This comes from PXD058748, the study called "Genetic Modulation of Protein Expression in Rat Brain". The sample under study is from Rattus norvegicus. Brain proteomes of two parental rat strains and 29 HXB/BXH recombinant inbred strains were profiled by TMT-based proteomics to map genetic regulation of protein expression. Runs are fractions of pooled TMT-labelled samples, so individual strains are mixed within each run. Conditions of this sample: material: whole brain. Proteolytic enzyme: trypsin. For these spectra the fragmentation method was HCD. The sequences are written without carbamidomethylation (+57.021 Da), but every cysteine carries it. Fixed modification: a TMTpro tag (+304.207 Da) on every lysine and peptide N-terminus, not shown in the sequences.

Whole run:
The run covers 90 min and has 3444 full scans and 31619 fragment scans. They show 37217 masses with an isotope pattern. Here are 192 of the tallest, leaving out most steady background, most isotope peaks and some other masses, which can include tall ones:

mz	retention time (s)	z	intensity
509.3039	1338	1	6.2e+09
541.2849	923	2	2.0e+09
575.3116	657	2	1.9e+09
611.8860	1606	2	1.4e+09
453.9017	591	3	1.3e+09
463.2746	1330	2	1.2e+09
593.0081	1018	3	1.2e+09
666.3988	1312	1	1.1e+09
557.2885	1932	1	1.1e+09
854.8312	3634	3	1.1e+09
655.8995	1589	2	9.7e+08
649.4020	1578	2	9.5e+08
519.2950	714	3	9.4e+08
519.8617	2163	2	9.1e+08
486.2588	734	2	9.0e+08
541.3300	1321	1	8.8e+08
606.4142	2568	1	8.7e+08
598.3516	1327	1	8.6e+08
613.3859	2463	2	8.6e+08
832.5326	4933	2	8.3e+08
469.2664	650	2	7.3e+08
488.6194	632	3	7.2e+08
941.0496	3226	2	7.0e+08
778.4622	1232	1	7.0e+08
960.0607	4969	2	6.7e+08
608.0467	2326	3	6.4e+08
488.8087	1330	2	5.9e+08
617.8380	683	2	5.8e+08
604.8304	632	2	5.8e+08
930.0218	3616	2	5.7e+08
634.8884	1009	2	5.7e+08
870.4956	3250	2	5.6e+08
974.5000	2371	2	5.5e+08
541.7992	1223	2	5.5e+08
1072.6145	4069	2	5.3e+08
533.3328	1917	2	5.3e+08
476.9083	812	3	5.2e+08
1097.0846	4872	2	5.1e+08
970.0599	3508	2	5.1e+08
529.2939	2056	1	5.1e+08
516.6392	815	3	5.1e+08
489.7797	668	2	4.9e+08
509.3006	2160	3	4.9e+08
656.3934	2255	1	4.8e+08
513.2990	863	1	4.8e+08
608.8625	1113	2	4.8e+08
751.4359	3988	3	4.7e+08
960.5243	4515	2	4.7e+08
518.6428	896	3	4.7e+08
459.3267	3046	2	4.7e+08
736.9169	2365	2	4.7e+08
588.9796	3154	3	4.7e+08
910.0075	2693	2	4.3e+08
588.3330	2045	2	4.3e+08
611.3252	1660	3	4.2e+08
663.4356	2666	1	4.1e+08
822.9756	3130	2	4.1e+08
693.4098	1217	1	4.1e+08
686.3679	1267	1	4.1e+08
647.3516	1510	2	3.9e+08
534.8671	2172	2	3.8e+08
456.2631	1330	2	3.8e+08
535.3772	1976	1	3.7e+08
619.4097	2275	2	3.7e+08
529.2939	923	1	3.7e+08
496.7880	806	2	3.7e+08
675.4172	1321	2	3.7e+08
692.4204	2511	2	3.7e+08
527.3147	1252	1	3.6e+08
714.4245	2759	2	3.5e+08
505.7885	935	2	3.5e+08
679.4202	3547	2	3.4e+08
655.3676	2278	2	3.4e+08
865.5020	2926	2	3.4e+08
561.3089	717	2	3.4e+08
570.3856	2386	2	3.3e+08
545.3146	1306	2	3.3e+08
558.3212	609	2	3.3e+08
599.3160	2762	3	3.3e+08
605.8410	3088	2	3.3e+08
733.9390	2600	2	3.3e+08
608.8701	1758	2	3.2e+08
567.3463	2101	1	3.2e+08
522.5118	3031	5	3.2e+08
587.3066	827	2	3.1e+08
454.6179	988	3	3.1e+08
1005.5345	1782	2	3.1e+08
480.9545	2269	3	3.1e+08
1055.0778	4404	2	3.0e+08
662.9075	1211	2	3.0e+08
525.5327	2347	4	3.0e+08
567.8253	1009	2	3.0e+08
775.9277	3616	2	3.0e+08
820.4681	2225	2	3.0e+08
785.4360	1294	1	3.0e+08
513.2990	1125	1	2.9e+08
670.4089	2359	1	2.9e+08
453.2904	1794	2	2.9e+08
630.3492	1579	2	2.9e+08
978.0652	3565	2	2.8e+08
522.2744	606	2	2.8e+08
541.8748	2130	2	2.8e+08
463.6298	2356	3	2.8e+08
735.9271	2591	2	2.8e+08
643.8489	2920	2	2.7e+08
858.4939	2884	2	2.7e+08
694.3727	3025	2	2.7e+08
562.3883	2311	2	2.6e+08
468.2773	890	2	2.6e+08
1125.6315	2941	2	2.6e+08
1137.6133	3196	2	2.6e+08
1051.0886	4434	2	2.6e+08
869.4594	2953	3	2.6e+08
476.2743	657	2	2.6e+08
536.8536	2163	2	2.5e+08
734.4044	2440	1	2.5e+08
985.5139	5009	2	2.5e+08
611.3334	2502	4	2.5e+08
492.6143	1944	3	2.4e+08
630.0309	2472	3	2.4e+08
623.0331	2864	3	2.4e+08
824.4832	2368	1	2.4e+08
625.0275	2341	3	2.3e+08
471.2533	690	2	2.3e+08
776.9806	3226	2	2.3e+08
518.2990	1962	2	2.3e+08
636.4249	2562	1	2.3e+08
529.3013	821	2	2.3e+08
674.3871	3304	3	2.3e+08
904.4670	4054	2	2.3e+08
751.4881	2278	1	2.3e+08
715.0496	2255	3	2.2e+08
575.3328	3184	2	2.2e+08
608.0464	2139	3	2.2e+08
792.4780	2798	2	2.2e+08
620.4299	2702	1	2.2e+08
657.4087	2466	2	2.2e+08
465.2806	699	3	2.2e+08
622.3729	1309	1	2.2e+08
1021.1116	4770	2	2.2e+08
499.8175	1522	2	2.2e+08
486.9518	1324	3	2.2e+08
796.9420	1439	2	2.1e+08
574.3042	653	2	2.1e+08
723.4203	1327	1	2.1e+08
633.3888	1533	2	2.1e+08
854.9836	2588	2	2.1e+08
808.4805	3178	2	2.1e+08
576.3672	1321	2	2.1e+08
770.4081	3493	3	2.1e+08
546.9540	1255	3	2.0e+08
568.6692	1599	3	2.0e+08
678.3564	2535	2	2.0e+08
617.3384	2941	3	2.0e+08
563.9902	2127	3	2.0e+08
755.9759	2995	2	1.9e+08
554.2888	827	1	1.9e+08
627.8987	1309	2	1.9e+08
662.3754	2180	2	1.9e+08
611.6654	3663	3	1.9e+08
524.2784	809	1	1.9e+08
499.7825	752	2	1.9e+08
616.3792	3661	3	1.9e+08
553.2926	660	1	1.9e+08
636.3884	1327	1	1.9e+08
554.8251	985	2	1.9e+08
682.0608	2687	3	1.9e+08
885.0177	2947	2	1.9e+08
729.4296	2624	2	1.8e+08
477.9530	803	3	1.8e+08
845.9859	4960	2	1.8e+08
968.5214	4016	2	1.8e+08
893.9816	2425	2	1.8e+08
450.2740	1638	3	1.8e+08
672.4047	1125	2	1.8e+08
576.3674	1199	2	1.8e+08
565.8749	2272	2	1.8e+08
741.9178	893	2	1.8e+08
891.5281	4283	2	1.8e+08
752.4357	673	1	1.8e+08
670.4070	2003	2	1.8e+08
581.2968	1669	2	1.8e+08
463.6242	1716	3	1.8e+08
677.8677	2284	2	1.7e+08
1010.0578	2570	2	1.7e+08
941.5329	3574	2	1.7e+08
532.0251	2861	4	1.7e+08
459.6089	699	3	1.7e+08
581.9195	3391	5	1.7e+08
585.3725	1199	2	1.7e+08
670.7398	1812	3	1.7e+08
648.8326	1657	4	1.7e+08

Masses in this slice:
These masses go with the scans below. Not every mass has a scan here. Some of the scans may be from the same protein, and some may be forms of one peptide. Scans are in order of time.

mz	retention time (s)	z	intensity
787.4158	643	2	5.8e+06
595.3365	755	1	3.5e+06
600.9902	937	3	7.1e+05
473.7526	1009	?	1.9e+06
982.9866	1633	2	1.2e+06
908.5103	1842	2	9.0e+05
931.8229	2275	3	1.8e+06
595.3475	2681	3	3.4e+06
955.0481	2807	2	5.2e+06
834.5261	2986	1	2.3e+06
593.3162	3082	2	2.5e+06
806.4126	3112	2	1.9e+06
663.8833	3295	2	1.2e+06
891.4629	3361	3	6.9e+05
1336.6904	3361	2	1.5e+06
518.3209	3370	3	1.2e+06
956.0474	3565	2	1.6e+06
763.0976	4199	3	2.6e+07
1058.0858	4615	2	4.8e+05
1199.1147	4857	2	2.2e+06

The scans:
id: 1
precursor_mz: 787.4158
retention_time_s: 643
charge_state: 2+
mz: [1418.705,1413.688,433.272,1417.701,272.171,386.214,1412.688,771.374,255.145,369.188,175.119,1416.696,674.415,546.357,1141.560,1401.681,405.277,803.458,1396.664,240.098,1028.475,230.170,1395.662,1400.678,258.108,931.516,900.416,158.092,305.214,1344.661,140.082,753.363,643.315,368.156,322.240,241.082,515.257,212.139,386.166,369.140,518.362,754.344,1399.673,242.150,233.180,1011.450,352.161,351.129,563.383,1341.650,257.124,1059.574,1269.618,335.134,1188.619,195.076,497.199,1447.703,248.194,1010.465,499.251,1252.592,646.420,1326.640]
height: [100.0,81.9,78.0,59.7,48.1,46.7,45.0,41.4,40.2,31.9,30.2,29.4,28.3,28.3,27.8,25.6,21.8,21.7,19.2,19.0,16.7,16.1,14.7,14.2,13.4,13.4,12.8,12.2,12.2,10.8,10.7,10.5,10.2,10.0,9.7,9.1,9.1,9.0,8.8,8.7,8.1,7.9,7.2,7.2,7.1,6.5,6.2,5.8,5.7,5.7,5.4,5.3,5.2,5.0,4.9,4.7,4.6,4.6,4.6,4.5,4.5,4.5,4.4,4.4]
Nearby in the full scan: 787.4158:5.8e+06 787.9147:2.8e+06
Fragment assignments: 433.27 is b1, 272.17 is y2, 386.21 is y3, 771.37 is y6, 255.15 is y2-17, 369.19 is y3-17, 175.12 is y1, 674.42 is b3, 546.36 is b2, 1141.56 is y9, 405.28 is a1, 803.46 is b4, 240.10 is internal QE-18, 1028.48 is y8, 258.11 is internal QE, 931.52 is b5, 900.42 is y7, 158.09 is y1-17, 305.21 is intact tag, 753.36 is y6-18, 643.32 is y5, 368.16 is internal QEQ-18, 515.26 is y4, 386.17 is internal QEQ, 518.36 is a2, 754.34 is y6-17, 242.15 is internal LQ, 1011.45 is y8-17, 257.12 is internal QQ, 1059.57 is b6, 1188.62 is b7, 1010.47 is y8-18, 499.25 is internal LQEQ, 646.42 is a3
Call: QLQEQQENPR
Confidence: confident, 99%
Source protein: Ecotropic viral integration site 5-like (Evi5l, A0A0G2K1A4)

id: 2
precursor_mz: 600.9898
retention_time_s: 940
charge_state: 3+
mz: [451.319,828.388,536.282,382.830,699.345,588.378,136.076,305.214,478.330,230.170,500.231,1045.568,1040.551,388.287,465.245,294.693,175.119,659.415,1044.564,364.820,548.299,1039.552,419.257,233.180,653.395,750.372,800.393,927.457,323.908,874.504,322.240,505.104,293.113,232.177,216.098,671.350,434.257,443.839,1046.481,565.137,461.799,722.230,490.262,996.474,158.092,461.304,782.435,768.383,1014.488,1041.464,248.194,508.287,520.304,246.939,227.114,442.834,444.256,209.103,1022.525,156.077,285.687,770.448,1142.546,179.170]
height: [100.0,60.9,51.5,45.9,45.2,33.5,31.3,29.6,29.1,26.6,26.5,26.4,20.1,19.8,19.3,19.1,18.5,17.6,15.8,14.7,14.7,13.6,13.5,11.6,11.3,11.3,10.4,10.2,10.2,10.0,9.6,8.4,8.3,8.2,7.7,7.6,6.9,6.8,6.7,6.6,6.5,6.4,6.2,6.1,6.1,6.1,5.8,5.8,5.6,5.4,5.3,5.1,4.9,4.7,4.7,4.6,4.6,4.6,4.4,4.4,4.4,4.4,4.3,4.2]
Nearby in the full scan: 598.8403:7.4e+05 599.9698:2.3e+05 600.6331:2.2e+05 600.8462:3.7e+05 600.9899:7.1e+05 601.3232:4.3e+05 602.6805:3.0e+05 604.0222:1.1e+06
Fragment assignments: 451.32 is y1, 828.39 is b4, 536.28 is b2, 699.35 is b3, 588.38 is y2, 136.08 is imm. Y, 305.21 is intact tag, 465.25 is b1, 294.69 is y2^2, 659.42 is y3, 800.39 is a4, 927.46 is b5, 874.50 is y5, 293.11 is internal YE, 216.10 is internal SQ, 671.35 is a3, 996.47 is b6-18, 1014.49 is b6, 508.29 is a2, 209.10 is internal AH, 770.45 is y4-17, 1142.55 is b7
Call: CAYEVSQAHK
Confidence: confident, 99%
Source protein: Syntaxin binding protein 3 (Stxbp3, Q99PV2)

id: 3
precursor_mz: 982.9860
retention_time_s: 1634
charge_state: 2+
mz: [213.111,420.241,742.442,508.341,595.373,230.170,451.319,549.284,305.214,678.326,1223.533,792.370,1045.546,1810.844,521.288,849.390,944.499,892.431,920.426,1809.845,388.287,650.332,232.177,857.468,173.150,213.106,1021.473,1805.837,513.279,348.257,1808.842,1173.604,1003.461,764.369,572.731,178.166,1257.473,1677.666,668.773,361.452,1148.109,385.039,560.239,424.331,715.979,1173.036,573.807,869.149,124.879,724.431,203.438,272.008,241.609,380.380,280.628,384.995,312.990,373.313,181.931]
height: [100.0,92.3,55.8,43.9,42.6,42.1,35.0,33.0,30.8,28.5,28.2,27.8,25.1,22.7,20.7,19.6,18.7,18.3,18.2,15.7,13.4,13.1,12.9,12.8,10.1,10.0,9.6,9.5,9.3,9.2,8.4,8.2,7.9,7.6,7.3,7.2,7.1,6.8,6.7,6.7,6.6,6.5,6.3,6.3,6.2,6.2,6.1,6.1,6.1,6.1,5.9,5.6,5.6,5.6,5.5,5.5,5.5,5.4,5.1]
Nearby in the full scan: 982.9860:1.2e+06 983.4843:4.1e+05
Fragment assignments: 420.24 is b1, 742.44 is y4, 508.34 is y2, 595.37 is y3, 451.32 is y1, 549.28 is b2, 305.21 is intact tag, 678.33 is b3, 1223.53 is b9, 792.37 is b4, 1045.55 is y7, 521.29 is a2, 849.39 is b5, 944.50 is y6, 892.43 is a6, 920.43 is b6, 650.33 is a3, 857.47 is y5, 1021.47 is b7, 1173.60 is y9, 1003.46 is b7-18, 764.37 is y12-18^2, 724.43 is y4-18
Call: DEENGATSDFSGK
Confidence: confident, 99%
Source protein: Sacsin (Sacs, D4A1D3)

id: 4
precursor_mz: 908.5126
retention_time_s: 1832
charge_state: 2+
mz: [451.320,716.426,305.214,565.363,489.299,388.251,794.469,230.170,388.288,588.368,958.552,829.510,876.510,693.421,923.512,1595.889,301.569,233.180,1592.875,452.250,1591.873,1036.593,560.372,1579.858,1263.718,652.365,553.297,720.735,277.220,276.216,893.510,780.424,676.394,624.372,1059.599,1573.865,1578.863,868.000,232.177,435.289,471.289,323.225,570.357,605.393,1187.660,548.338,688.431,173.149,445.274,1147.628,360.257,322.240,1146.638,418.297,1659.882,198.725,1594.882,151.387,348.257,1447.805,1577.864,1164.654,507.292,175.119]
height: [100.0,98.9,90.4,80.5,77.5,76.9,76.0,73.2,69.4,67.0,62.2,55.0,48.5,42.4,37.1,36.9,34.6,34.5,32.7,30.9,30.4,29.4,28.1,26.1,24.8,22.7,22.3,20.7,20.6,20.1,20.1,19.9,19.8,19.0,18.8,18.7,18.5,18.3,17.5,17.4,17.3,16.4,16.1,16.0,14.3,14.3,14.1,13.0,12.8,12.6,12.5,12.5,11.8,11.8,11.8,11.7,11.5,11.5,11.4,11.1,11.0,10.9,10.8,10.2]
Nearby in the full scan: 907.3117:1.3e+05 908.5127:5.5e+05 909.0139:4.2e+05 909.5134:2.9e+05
Fragment assignments: 451.32 is y1, 716.43 is b4-64, 305.21 is intact tag, 565.36 is y2, 489.30 is b2-64, 794.47 is y4, 588.37 is b3-64, 958.55 is b6-64, 829.51 is b5-64, 876.51 is prec-64^2, 693.42 is y3, 923.51 is y5, 452.25 is b1, 1036.59 is y6, 1263.72 is y8, 652.37 is b3, 553.30 is b2, 893.51 is b5, 780.42 is b4, 676.39 is y3-17, 624.37 is a3, 1059.60 is b7-64, 1187.66 is b8-64, 548.34 is y2-17, 1147.63 is y7-17, 1146.64 is y7-18, 1164.65 is y7
Call: M[Oxidation]TVQLETQNK
Confidence: confident, 99%
Source protein: Biliverdin reductase A (Blvra, P46844)

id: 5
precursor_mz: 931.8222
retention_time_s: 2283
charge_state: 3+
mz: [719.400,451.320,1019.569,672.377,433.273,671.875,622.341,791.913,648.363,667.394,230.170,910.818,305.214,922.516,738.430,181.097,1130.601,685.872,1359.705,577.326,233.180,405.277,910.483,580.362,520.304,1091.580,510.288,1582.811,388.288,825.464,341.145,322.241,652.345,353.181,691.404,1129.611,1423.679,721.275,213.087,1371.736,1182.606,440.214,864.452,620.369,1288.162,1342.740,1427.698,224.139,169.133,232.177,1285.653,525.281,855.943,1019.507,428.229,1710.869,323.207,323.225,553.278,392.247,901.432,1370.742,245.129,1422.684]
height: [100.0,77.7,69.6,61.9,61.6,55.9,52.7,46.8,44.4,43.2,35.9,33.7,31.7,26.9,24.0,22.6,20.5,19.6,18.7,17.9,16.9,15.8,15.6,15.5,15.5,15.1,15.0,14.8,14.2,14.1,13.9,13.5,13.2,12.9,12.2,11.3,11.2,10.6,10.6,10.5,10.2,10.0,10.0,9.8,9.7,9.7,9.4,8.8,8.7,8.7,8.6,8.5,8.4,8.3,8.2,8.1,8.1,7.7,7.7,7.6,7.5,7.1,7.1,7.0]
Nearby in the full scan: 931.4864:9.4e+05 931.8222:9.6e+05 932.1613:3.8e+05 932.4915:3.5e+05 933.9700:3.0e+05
Fragment assignments: 719.40 is b5, 451.32 is y1, 1019.57 is y7, 433.27 is b1, 648.36 is b4, 667.39 is y3, 910.82 is prec-64^3 M+1, 305.21 is intact tag, 922.52 is y6, 738.43 is y4, 1130.60 is y8-17, 1359.71 is y10, 577.33 is b3, 405.28 is a1, 910.48 is prec-64^3, 580.36 is y2, 520.30 is b2, 1091.58 is b9, 510.29 is y7^2, 1582.81 is b14-64, 825.46 is y5, 341.15 is internal PDQ, 353.18 is internal PPSA, 691.40 is a5, 1129.61 is y8-18, 213.09 is internal PD, 1371.74 is b12-64 M+1, 440.21 is internal VPDQ, 620.37 is a4, 1710.87 is b15-64, 1370.74 is b12-64, 245.13 is internal PF
Call: QSGAAPFGAM[Oxidation]PVPDQPPSASEK
Confidence: fairly confident, 90%
Source protein: Catenin delta 2 (Ctnnd2, F1M787)

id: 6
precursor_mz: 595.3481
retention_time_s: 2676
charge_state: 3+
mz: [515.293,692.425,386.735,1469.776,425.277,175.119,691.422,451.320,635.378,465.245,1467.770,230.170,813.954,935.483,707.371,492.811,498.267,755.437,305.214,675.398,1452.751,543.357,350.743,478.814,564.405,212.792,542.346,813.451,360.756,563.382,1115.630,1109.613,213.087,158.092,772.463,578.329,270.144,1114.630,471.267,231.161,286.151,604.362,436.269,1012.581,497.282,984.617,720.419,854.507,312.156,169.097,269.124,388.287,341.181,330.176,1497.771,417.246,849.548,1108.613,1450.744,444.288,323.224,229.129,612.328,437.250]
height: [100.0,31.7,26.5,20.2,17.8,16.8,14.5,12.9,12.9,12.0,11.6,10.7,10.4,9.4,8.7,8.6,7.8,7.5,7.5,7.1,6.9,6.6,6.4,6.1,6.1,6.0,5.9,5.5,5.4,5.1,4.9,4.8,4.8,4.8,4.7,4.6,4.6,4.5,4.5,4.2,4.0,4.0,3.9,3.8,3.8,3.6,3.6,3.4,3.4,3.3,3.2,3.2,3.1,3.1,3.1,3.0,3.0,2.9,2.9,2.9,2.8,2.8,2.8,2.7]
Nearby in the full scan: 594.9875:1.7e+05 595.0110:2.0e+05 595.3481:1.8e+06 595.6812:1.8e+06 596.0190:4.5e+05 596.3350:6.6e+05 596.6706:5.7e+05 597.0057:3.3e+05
Fragment assignments: 425.28 is y4^2, 451.32 is y1, 465.25 is b1, 935.48 is b5, 707.37 is b3, 305.21 is intact tag, 564.41 is y2, 360.76 is y3^2, 578.33 is b2, 849.55 is y4, 437.25 is a1
Call: CIELDERLK
Confidence: confident, 99%
Source protein: COP9 signalosome complex subunit 3 (Cops3, Q68FW9)

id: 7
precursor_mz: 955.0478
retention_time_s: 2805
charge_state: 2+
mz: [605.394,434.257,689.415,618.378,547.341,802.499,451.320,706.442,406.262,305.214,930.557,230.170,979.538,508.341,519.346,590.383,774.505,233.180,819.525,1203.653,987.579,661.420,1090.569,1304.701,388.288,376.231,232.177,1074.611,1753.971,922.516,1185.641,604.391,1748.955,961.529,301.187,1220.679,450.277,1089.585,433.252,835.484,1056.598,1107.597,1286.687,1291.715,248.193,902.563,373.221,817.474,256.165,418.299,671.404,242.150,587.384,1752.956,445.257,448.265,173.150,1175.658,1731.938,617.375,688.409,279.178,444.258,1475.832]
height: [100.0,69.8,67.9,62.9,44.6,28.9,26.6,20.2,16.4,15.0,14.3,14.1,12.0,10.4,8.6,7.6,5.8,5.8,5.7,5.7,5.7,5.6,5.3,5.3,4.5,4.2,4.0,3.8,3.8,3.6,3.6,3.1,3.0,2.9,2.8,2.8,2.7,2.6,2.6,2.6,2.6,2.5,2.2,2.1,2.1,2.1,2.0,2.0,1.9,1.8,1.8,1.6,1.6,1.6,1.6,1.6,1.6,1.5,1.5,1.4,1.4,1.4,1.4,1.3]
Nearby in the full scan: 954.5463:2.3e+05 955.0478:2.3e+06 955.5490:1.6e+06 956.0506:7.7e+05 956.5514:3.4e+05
Fragment assignments: 605.39 is y3, 434.26 is b1, 689.42 is b4, 618.38 is b3, 547.34 is b2, 802.50 is b5, 451.32 is y1, 706.44 is y4, 406.26 is a1, 305.21 is intact tag, 930.56 is b6, 979.54 is y7, 508.34 is y2, 519.35 is a2, 590.38 is a3, 774.51 is a5, 1203.65 is b9, 987.58 is b7, 661.42 is a4, 1090.57 is y8-17, 1304.70 is b10, 1074.61 is b8, 922.52 is y6, 1185.64 is b9-18, 961.53 is y7-18, 1220.68 is y9, 1089.59 is y8-18, 835.48 is y5, 1056.60 is b8-18, 1107.60 is y8, 1286.69 is b10-18, 1291.72 is y10, 902.56 is a6, 817.47 is y5-18, 256.17 is internal LAA, 671.40 is b4-18, 242.15 is internal LQ, 587.38 is y3-18, 1175.66 is a9, 1475.83 is y12
Call: ELAALQGSETPGK
Confidence: confident, 99%
Source protein: Muscarinic acetylcholine receptor M1 (Chrm1, P08482)

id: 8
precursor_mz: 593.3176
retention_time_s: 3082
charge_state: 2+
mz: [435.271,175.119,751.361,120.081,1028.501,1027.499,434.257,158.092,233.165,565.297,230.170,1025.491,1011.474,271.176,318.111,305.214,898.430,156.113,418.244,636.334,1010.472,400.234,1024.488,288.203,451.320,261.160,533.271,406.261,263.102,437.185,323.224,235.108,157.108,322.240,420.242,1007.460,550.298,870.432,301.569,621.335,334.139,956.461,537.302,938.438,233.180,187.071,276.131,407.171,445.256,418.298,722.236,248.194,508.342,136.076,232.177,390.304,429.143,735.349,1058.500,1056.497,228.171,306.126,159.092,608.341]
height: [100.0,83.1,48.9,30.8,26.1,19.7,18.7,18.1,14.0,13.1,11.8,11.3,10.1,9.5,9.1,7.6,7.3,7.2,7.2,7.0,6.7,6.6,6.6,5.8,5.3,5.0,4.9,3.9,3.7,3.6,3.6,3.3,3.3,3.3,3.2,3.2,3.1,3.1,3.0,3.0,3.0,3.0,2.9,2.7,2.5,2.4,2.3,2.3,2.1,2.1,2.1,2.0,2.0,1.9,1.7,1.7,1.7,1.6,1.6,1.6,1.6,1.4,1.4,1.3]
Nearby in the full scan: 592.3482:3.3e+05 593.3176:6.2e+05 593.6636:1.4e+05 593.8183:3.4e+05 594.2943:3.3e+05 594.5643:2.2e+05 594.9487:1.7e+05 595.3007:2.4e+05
Fragment assignments: 435.27 is y3, 175.12 is y1, 751.36 is b4, 120.08 is imm. F, 434.26 is b1, 158.09 is y1-17, 233.17 is internal FL-28, 565.30 is b2, 271.18 is y2-17, 318.11 is internal MAD, 305.21 is intact tag, 898.43 is b5, 418.24 is y3-17, 636.33 is b3, 288.20 is y2, 261.16 is internal FL, 533.27 is y4-17, 406.26 is a1, 263.10 is internal DF, 235.11 is internal DF-28, 157.11 is y1-18, 550.30 is y4, 870.43 is a5, 621.34 is y5, 334.14 is internal ADF, 537.30 is a2, 187.07 is internal AD, 735.35 is y6-17, 608.34 is a3
Call: EMADFLR
Confidence: fairly confident, 90%
Source protein: bMERB domain-containing protein 1 (Bmerb1, Q5FVJ5)

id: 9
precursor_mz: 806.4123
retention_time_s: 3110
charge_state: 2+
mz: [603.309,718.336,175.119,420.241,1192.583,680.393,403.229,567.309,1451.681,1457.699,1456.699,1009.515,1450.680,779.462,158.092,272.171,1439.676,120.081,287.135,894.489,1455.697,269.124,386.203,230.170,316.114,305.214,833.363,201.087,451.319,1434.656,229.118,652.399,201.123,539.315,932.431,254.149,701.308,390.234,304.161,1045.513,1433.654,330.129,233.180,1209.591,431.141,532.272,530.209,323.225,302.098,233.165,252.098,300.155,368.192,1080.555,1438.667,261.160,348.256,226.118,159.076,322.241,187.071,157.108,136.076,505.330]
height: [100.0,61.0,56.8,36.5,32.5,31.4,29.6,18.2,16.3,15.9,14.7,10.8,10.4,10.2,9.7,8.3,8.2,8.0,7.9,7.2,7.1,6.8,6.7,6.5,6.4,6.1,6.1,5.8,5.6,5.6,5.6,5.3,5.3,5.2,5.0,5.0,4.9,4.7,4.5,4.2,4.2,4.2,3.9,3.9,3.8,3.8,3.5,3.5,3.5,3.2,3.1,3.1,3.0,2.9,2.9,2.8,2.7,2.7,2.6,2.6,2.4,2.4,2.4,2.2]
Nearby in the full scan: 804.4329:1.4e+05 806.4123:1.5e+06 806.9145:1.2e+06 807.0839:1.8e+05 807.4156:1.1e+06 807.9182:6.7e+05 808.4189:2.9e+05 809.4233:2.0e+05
Fragment assignments: 603.31 is y5, 718.34 is y6, 175.12 is y1, 420.24 is b1, 1192.58 is y10, 680.39 is b3, 403.23 is y3, 567.31 is b2, 1009.52 is b6, 779.46 is b4, 158.09 is y1-17, 120.08 is imm. F, 287.14 is y2-17, 894.49 is b5, 386.20 is y3-17, 316.11 is internal DAE, 305.21 is intact tag, 833.36 is y7, 201.09 is internal AE, 229.12 is internal EV, 652.40 is a3, 201.12 is internal EV-28, 539.32 is a2, 932.43 is y8, 701.31 is y6-17, 304.16 is y2, 1045.51 is y9, 330.13 is internal VDD, 1209.59 is b8, 431.14 is internal DDAE, 532.27 is y4, 302.10 is internal DDA, 233.17 is internal FL-28, 300.16 is internal AEV, 1080.56 is b7, 261.16 is internal FL, 159.08 is internal DA-28, 187.07 is internal DA, 157.11 is y1-18
Call: DFLVDDAEVER
Confidence: confident, 99%
Source protein: bMERB domain-containing protein 1 (Bmerb1, Q5FVJ5)

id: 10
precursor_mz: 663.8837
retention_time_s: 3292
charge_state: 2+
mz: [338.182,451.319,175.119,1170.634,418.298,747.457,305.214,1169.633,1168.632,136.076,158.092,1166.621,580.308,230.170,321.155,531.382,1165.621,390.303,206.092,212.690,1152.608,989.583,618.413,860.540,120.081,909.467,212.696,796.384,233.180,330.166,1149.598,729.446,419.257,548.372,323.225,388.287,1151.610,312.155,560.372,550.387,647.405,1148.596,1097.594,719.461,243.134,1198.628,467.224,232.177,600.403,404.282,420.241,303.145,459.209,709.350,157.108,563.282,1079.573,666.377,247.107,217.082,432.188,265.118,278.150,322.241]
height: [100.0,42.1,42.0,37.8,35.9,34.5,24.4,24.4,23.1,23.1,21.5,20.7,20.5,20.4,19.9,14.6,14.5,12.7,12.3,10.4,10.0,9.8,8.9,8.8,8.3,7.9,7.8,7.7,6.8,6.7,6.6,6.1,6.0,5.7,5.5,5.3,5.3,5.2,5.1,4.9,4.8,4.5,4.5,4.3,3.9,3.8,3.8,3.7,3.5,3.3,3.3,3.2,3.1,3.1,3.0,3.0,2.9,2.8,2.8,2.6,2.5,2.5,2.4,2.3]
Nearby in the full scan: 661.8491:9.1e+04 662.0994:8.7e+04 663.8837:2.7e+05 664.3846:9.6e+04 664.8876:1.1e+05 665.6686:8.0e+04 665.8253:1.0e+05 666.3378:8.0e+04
Fragment assignments: 338.18 is y2, 175.12 is y1, 418.30 is b1, 747.46 is b4, 305.21 is intact tag, 136.08 is imm. Y, 158.09 is y1-17, 580.31 is y4, 321.16 is y2-17, 531.38 is b2, 390.30 is a1, 989.58 is b6, 618.41 is b3, 860.54 is b5, 909.47 is y7, 796.38 is y6, 330.17 is internal ISE, 729.45 is b4-18, 312.16 is internal ISE-18, 719.46 is a4, 243.13 is internal EI, 467.22 is y3, 600.40 is b3-18, 459.21 is internal SEIE, 709.35 is y5, 157.11 is y1-18, 563.28 is y4-17, 217.08 is internal SE
Call: LISEIEYR
Confidence: confident, 99%
Source protein: Palladin (Palld, P0C5E3)

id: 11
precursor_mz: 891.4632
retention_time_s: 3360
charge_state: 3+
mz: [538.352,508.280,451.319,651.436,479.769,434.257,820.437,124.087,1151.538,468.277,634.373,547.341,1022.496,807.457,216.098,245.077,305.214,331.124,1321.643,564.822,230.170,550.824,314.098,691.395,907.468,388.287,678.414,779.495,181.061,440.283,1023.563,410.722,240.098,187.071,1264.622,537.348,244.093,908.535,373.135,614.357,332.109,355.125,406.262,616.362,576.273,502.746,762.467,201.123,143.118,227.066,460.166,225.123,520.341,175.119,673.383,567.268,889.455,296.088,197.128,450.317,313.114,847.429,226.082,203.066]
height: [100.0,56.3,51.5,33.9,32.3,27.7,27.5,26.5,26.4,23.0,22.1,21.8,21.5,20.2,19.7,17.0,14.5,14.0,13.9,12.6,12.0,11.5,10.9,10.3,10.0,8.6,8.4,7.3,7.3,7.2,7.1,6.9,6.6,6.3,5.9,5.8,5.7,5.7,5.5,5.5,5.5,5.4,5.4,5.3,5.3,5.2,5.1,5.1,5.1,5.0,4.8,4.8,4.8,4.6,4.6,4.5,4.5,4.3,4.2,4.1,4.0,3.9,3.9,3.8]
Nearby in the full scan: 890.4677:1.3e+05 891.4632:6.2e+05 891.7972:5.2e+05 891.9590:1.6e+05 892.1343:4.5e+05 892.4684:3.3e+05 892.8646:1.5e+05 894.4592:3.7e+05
Fragment assignments: 538.35 is y2, 451.32 is y1, 651.44 is y3, 434.26 is b1, 820.44 is b5, 1151.54 is b8, 634.37 is b3, 547.34 is b2, 1022.50 is b7, 216.10 is internal SQ, 245.08 is internal DE, 305.21 is intact tag, 331.12 is internal SQD, 1321.64 is b10, 314.10 is internal ESD-18, 691.40 is b4, 907.47 is b6, 779.50 is y4, 1023.56 is y6, 187.07 is internal GE, 1264.62 is b9, 244.09 is internal QD, 908.54 is y5, 373.14 is internal QDE, 332.11 is internal ESD, 355.13 is internal QDE-18, 406.26 is a1, 616.36 is b3-18, 762.47 is y4-17, 201.12 is internal LS, 227.07 is internal DE-18, 460.17 is internal SQDE, 520.34 is y2-18, 673.38 is b4-18, 889.46 is b6-18, 313.11 is internal SQD-18, 203.07 is internal SD
Call: ELSGESDELGISQDEQLSK
Confidence: confident, 99%
Source protein: SH3 domain-containing kinase-binding protein 1 (Sh3kbp1, Q925Q9)

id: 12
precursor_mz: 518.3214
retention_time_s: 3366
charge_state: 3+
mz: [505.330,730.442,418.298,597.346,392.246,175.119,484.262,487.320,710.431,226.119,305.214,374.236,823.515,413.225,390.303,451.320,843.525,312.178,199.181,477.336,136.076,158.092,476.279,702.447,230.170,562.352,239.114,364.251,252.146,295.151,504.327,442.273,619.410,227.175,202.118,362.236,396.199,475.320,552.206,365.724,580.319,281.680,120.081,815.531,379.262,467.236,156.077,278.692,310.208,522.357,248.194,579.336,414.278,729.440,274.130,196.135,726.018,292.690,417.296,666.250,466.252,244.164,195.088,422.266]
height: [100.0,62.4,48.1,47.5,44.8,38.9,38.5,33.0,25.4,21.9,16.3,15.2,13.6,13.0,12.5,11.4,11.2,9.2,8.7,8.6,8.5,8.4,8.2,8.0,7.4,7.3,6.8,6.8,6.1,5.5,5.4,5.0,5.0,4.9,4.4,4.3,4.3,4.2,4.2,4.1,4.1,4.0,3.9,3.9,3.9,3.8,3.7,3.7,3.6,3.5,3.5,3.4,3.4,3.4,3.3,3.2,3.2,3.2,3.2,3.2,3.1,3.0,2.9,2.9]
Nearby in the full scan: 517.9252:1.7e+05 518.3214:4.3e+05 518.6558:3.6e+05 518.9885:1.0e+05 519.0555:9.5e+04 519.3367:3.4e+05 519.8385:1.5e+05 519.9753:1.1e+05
Fragment assignments: 505.33 is b2, 730.44 is b4, 418.30 is b1, 597.35 is y5, 175.12 is y1, 484.26 is y4, 487.32 is b2-18, 710.43 is y6, 226.12 is internal PQ, 305.21 is intact tag, 823.52 is y7, 413.23 is y3, 390.30 is a1, 843.53 is b5, 312.18 is y2, 199.18 is internal LL-28, 477.34 is a2, 158.09 is y1-17, 702.45 is a4, 239.11 is internal TH, 295.15 is y2-17, 227.18 is internal LL, 396.20 is y3-17, 580.32 is y5-17, 815.53 is a5, 467.24 is y4-17, 579.34 is y5-18, 466.25 is y4-18
Call: ISPQLLLATHR
Confidence: confident, 99%
Source protein: Metal transporter (Cnnm1, A0A8I6G7K3)

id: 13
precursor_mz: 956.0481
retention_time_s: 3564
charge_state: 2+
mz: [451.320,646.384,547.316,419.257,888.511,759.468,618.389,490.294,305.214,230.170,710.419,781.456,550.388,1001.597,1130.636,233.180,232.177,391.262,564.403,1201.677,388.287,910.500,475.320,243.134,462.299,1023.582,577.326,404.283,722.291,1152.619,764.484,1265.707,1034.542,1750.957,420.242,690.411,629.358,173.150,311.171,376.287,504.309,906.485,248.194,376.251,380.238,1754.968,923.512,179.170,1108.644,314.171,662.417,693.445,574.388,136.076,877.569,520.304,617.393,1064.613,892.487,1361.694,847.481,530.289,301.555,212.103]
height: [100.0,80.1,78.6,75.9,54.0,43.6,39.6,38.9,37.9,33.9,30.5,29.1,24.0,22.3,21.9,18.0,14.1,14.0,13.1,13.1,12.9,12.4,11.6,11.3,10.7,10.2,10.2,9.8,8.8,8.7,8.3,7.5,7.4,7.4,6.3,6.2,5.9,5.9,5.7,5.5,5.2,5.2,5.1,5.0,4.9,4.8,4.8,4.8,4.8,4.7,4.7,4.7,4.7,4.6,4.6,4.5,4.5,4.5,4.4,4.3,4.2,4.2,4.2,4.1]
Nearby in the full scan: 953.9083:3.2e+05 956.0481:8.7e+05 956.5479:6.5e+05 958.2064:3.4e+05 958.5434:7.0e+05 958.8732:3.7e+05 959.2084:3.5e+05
Fragment assignments: 451.32 is y1, 646.38 is b4, 547.32 is b3, 419.26 is b1, 888.51 is b6, 759.47 is b5, 618.39 is a4, 490.29 is b2, 305.21 is intact tag, 710.42 is y3, 781.46 is y4, 550.39 is y2, 1001.60 is b7, 1130.64 is b8, 391.26 is a1, 1201.68 is b9, 910.50 is y5, 243.13 is internal IE, 462.30 is a2, 1023.58 is y6, 1152.62 is y7, 1265.71 is y8, 629.36 is b4-17, 314.17 is internal LEA, 892.49 is y5-18, 1361.69 is b10, 530.29 is b3-17
Call: NAGVIELEACVK
Confidence: confident, 99%
Source protein: Trafficking protein particle complex subunit 9 (Trappc9, E9PU02)

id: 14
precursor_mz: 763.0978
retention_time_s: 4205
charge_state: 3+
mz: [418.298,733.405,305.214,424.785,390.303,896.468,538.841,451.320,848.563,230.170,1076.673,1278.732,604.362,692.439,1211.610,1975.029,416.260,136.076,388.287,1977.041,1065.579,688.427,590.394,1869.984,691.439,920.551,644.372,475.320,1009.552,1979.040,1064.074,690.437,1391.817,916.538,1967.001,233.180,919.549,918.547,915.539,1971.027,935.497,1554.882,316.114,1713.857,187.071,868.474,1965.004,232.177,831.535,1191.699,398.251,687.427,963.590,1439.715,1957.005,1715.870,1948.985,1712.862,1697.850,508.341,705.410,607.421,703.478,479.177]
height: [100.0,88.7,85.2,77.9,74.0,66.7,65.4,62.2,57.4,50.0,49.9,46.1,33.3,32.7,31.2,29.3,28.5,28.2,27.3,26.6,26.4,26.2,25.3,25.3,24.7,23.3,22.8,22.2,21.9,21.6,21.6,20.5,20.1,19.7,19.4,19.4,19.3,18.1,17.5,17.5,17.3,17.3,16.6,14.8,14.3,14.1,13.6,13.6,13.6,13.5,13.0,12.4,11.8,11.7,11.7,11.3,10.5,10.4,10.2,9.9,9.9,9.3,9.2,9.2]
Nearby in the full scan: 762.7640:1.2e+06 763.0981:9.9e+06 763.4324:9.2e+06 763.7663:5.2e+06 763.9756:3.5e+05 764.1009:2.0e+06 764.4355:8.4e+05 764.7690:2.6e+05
Fragment assignments: 418.30 is b1, 733.41 is b4, 305.21 is intact tag, 424.79 is y4^2, 390.30 is a1, 896.47 is b5, 538.84 is y6^2, 451.32 is y1, 848.56 is y4, 1076.67 is y6, 1278.73 is y8, 604.36 is b3, 1211.61 is b8, 136.08 is imm. Y, 590.39 is y2-17, 1869.98 is y13, 475.32 is b2, 1009.55 is b6, 1391.82 is y9, 935.50 is y13^2, 1554.88 is y10, 316.11 is internal GEE, 187.07 is internal GE, 868.47 is a5, 831.54 is y4-17, 1191.70 is y7, 398.25 is internal QLR, 963.59 is y5, 1439.72 is b10, 705.41 is a4, 607.42 is y2, 703.48 is y3-17, 479.18 is internal GEEY
Call: IGEEYISDLDQLRK
Confidence: confident, 99%
Source protein: Alpha-1,4 glucan phosphorylase (Pygm, G3V8V3)

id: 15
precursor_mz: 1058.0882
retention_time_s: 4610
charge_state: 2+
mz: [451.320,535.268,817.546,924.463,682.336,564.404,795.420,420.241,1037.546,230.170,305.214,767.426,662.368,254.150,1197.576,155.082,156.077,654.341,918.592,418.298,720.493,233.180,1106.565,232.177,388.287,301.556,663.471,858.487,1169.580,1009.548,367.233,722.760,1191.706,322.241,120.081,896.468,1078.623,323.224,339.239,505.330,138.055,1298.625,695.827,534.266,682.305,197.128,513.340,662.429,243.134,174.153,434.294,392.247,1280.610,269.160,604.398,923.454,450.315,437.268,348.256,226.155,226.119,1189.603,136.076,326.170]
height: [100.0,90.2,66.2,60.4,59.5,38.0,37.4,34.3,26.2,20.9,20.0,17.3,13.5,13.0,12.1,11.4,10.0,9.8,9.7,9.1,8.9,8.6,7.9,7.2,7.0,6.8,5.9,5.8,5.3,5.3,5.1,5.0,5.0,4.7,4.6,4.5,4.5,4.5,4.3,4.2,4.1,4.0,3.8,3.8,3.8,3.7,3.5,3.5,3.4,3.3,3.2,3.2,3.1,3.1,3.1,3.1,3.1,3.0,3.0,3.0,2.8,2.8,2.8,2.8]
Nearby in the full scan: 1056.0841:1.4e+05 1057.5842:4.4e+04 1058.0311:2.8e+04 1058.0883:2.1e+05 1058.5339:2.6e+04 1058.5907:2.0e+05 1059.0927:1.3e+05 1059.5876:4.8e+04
Fragment assignments: 451.32 is y1, 535.27 is b2, 817.55 is y5, 924.46 is b5, 682.34 is b3, 564.40 is y2, 795.42 is b4, 420.24 is b1, 1037.55 is b6, 305.21 is intact tag, 767.43 is a4, 254.15 is internal PGV, 1197.58 is b7, 155.08 is internal PG, 654.34 is a3, 918.59 is y6, 720.49 is y4, 663.47 is y3, 1169.58 is a7, 1009.55 is a6, 367.23 is internal PGVI, 1191.71 is y8, 120.08 is imm. F, 896.47 is a5, 1078.62 is y7, 1298.63 is b8, 243.13 is internal IE, 434.29 is y1-17, 392.25 is a1, 1280.61 is b8-18
Call: DDFIELCTPGVIK
Confidence: confident, 99%
Source protein: Nuclear receptor (B3F210)

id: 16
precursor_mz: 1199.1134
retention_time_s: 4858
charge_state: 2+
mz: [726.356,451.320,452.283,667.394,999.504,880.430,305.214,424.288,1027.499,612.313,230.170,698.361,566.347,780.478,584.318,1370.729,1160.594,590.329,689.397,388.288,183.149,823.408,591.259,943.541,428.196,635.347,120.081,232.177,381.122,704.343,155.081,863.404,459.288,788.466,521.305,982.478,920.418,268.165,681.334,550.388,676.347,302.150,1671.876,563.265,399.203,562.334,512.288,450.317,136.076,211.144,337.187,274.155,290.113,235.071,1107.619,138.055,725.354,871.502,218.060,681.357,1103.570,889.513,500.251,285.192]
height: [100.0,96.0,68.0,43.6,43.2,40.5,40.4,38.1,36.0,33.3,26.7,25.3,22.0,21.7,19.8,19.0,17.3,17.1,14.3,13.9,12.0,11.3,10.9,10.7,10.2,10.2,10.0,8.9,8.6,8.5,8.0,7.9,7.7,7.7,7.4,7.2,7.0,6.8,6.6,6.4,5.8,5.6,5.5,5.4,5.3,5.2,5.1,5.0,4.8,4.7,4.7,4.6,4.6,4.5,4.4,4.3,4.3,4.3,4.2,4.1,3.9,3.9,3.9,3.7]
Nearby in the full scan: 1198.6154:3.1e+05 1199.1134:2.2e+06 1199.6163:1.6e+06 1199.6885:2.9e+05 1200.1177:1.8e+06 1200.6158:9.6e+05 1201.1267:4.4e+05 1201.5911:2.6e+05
Fragment assignments: 726.36 is b3, 451.32 is y1, 452.28 is b1, 667.39 is y3, 999.50 is a6, 880.43 is b5, 305.21 is intact tag, 424.29 is a1, 1027.50 is b6, 612.31 is b2, 698.36 is a3, 566.35 is y2, 780.48 is y4, 584.32 is a2, 1370.73 is y9, 1160.59 is y7, 183.15 is internal PI-28, 823.41 is b4, 591.26 is internal PIGCY, 943.54 is y5, 428.20 is internal PIGC, 120.08 is imm. F, 381.12 is internal GCY, 704.34 is internal PIGCYI, 155.08 is internal PG, 863.40 is b5-17, 268.17 is internal PIG, 302.15 is internal PGF, 1671.88 is y12, 399.20 is internal PGFP, 512.29 is internal PGFPI, 136.08 is imm. Y, 211.14 is internal PI, 218.06 is internal GC, 1103.57 is y6
Call: FCNPGFPIGCYITDK
Confidence: confident, 99%
Source protein: Transmembrane 9 superfamily member 2 (Tm9sf2, Q66HG5)

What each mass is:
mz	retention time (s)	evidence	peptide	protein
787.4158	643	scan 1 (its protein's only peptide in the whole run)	QLQEQQENPR	Evi5l (rests on one peptide)
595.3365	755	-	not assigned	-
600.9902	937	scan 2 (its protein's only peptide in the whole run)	CAYEVSQAHK	Stxbp3 (rests on one peptide)
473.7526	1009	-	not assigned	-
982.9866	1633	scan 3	DEENGATSDFSGK	Sacs
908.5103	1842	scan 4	M[Oxidation]TVQLETQNK	Blvra
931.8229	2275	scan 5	QSGAAPFGAM[Oxidation]PVPDQPPSASEK	Ctnnd2
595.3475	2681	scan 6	CIELDERLK	Cops3
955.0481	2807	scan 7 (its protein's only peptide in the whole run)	ELAALQGSETPGK	Chrm1 (rests on one peptide)
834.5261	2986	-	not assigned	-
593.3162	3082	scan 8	EMADFLR	Bmerb1
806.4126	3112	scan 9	DFLVDDAEVER	Bmerb1
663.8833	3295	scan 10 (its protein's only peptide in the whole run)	LISEIEYR	Palld (rests on one peptide)
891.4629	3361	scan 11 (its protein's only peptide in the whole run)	ELSGESDELGISQDEQLSK	Sh3kbp1 (rests on one peptide)
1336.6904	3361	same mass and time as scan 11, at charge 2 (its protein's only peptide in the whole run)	ELSGESDELGISQDEQLSK	Sh3kbp1 (rests on one peptide)
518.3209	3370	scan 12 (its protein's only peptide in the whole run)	ISPQLLLATHR	Cnnm1 (rests on one peptide)
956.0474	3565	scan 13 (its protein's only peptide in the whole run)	NAGVIELEACVK	Trappc9 (rests on one peptide)
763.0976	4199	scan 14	IGEEYISDLDQLRK	Pygm
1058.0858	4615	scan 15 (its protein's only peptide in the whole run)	DDFIELCTPGVIK	Nuclear receptor (B3F210) (rests on one peptide)
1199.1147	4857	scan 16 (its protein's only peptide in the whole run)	FCNPGFPIGCYITDK	Tm9sf2 (rests on one peptide)

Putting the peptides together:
- Scans 8 and 9: 2 peptides of bMERB domain-containing protein 1 (Bmerb1, Q5FVJ5). These scans cover residues 127-137 and 146-152 of its 203 residues.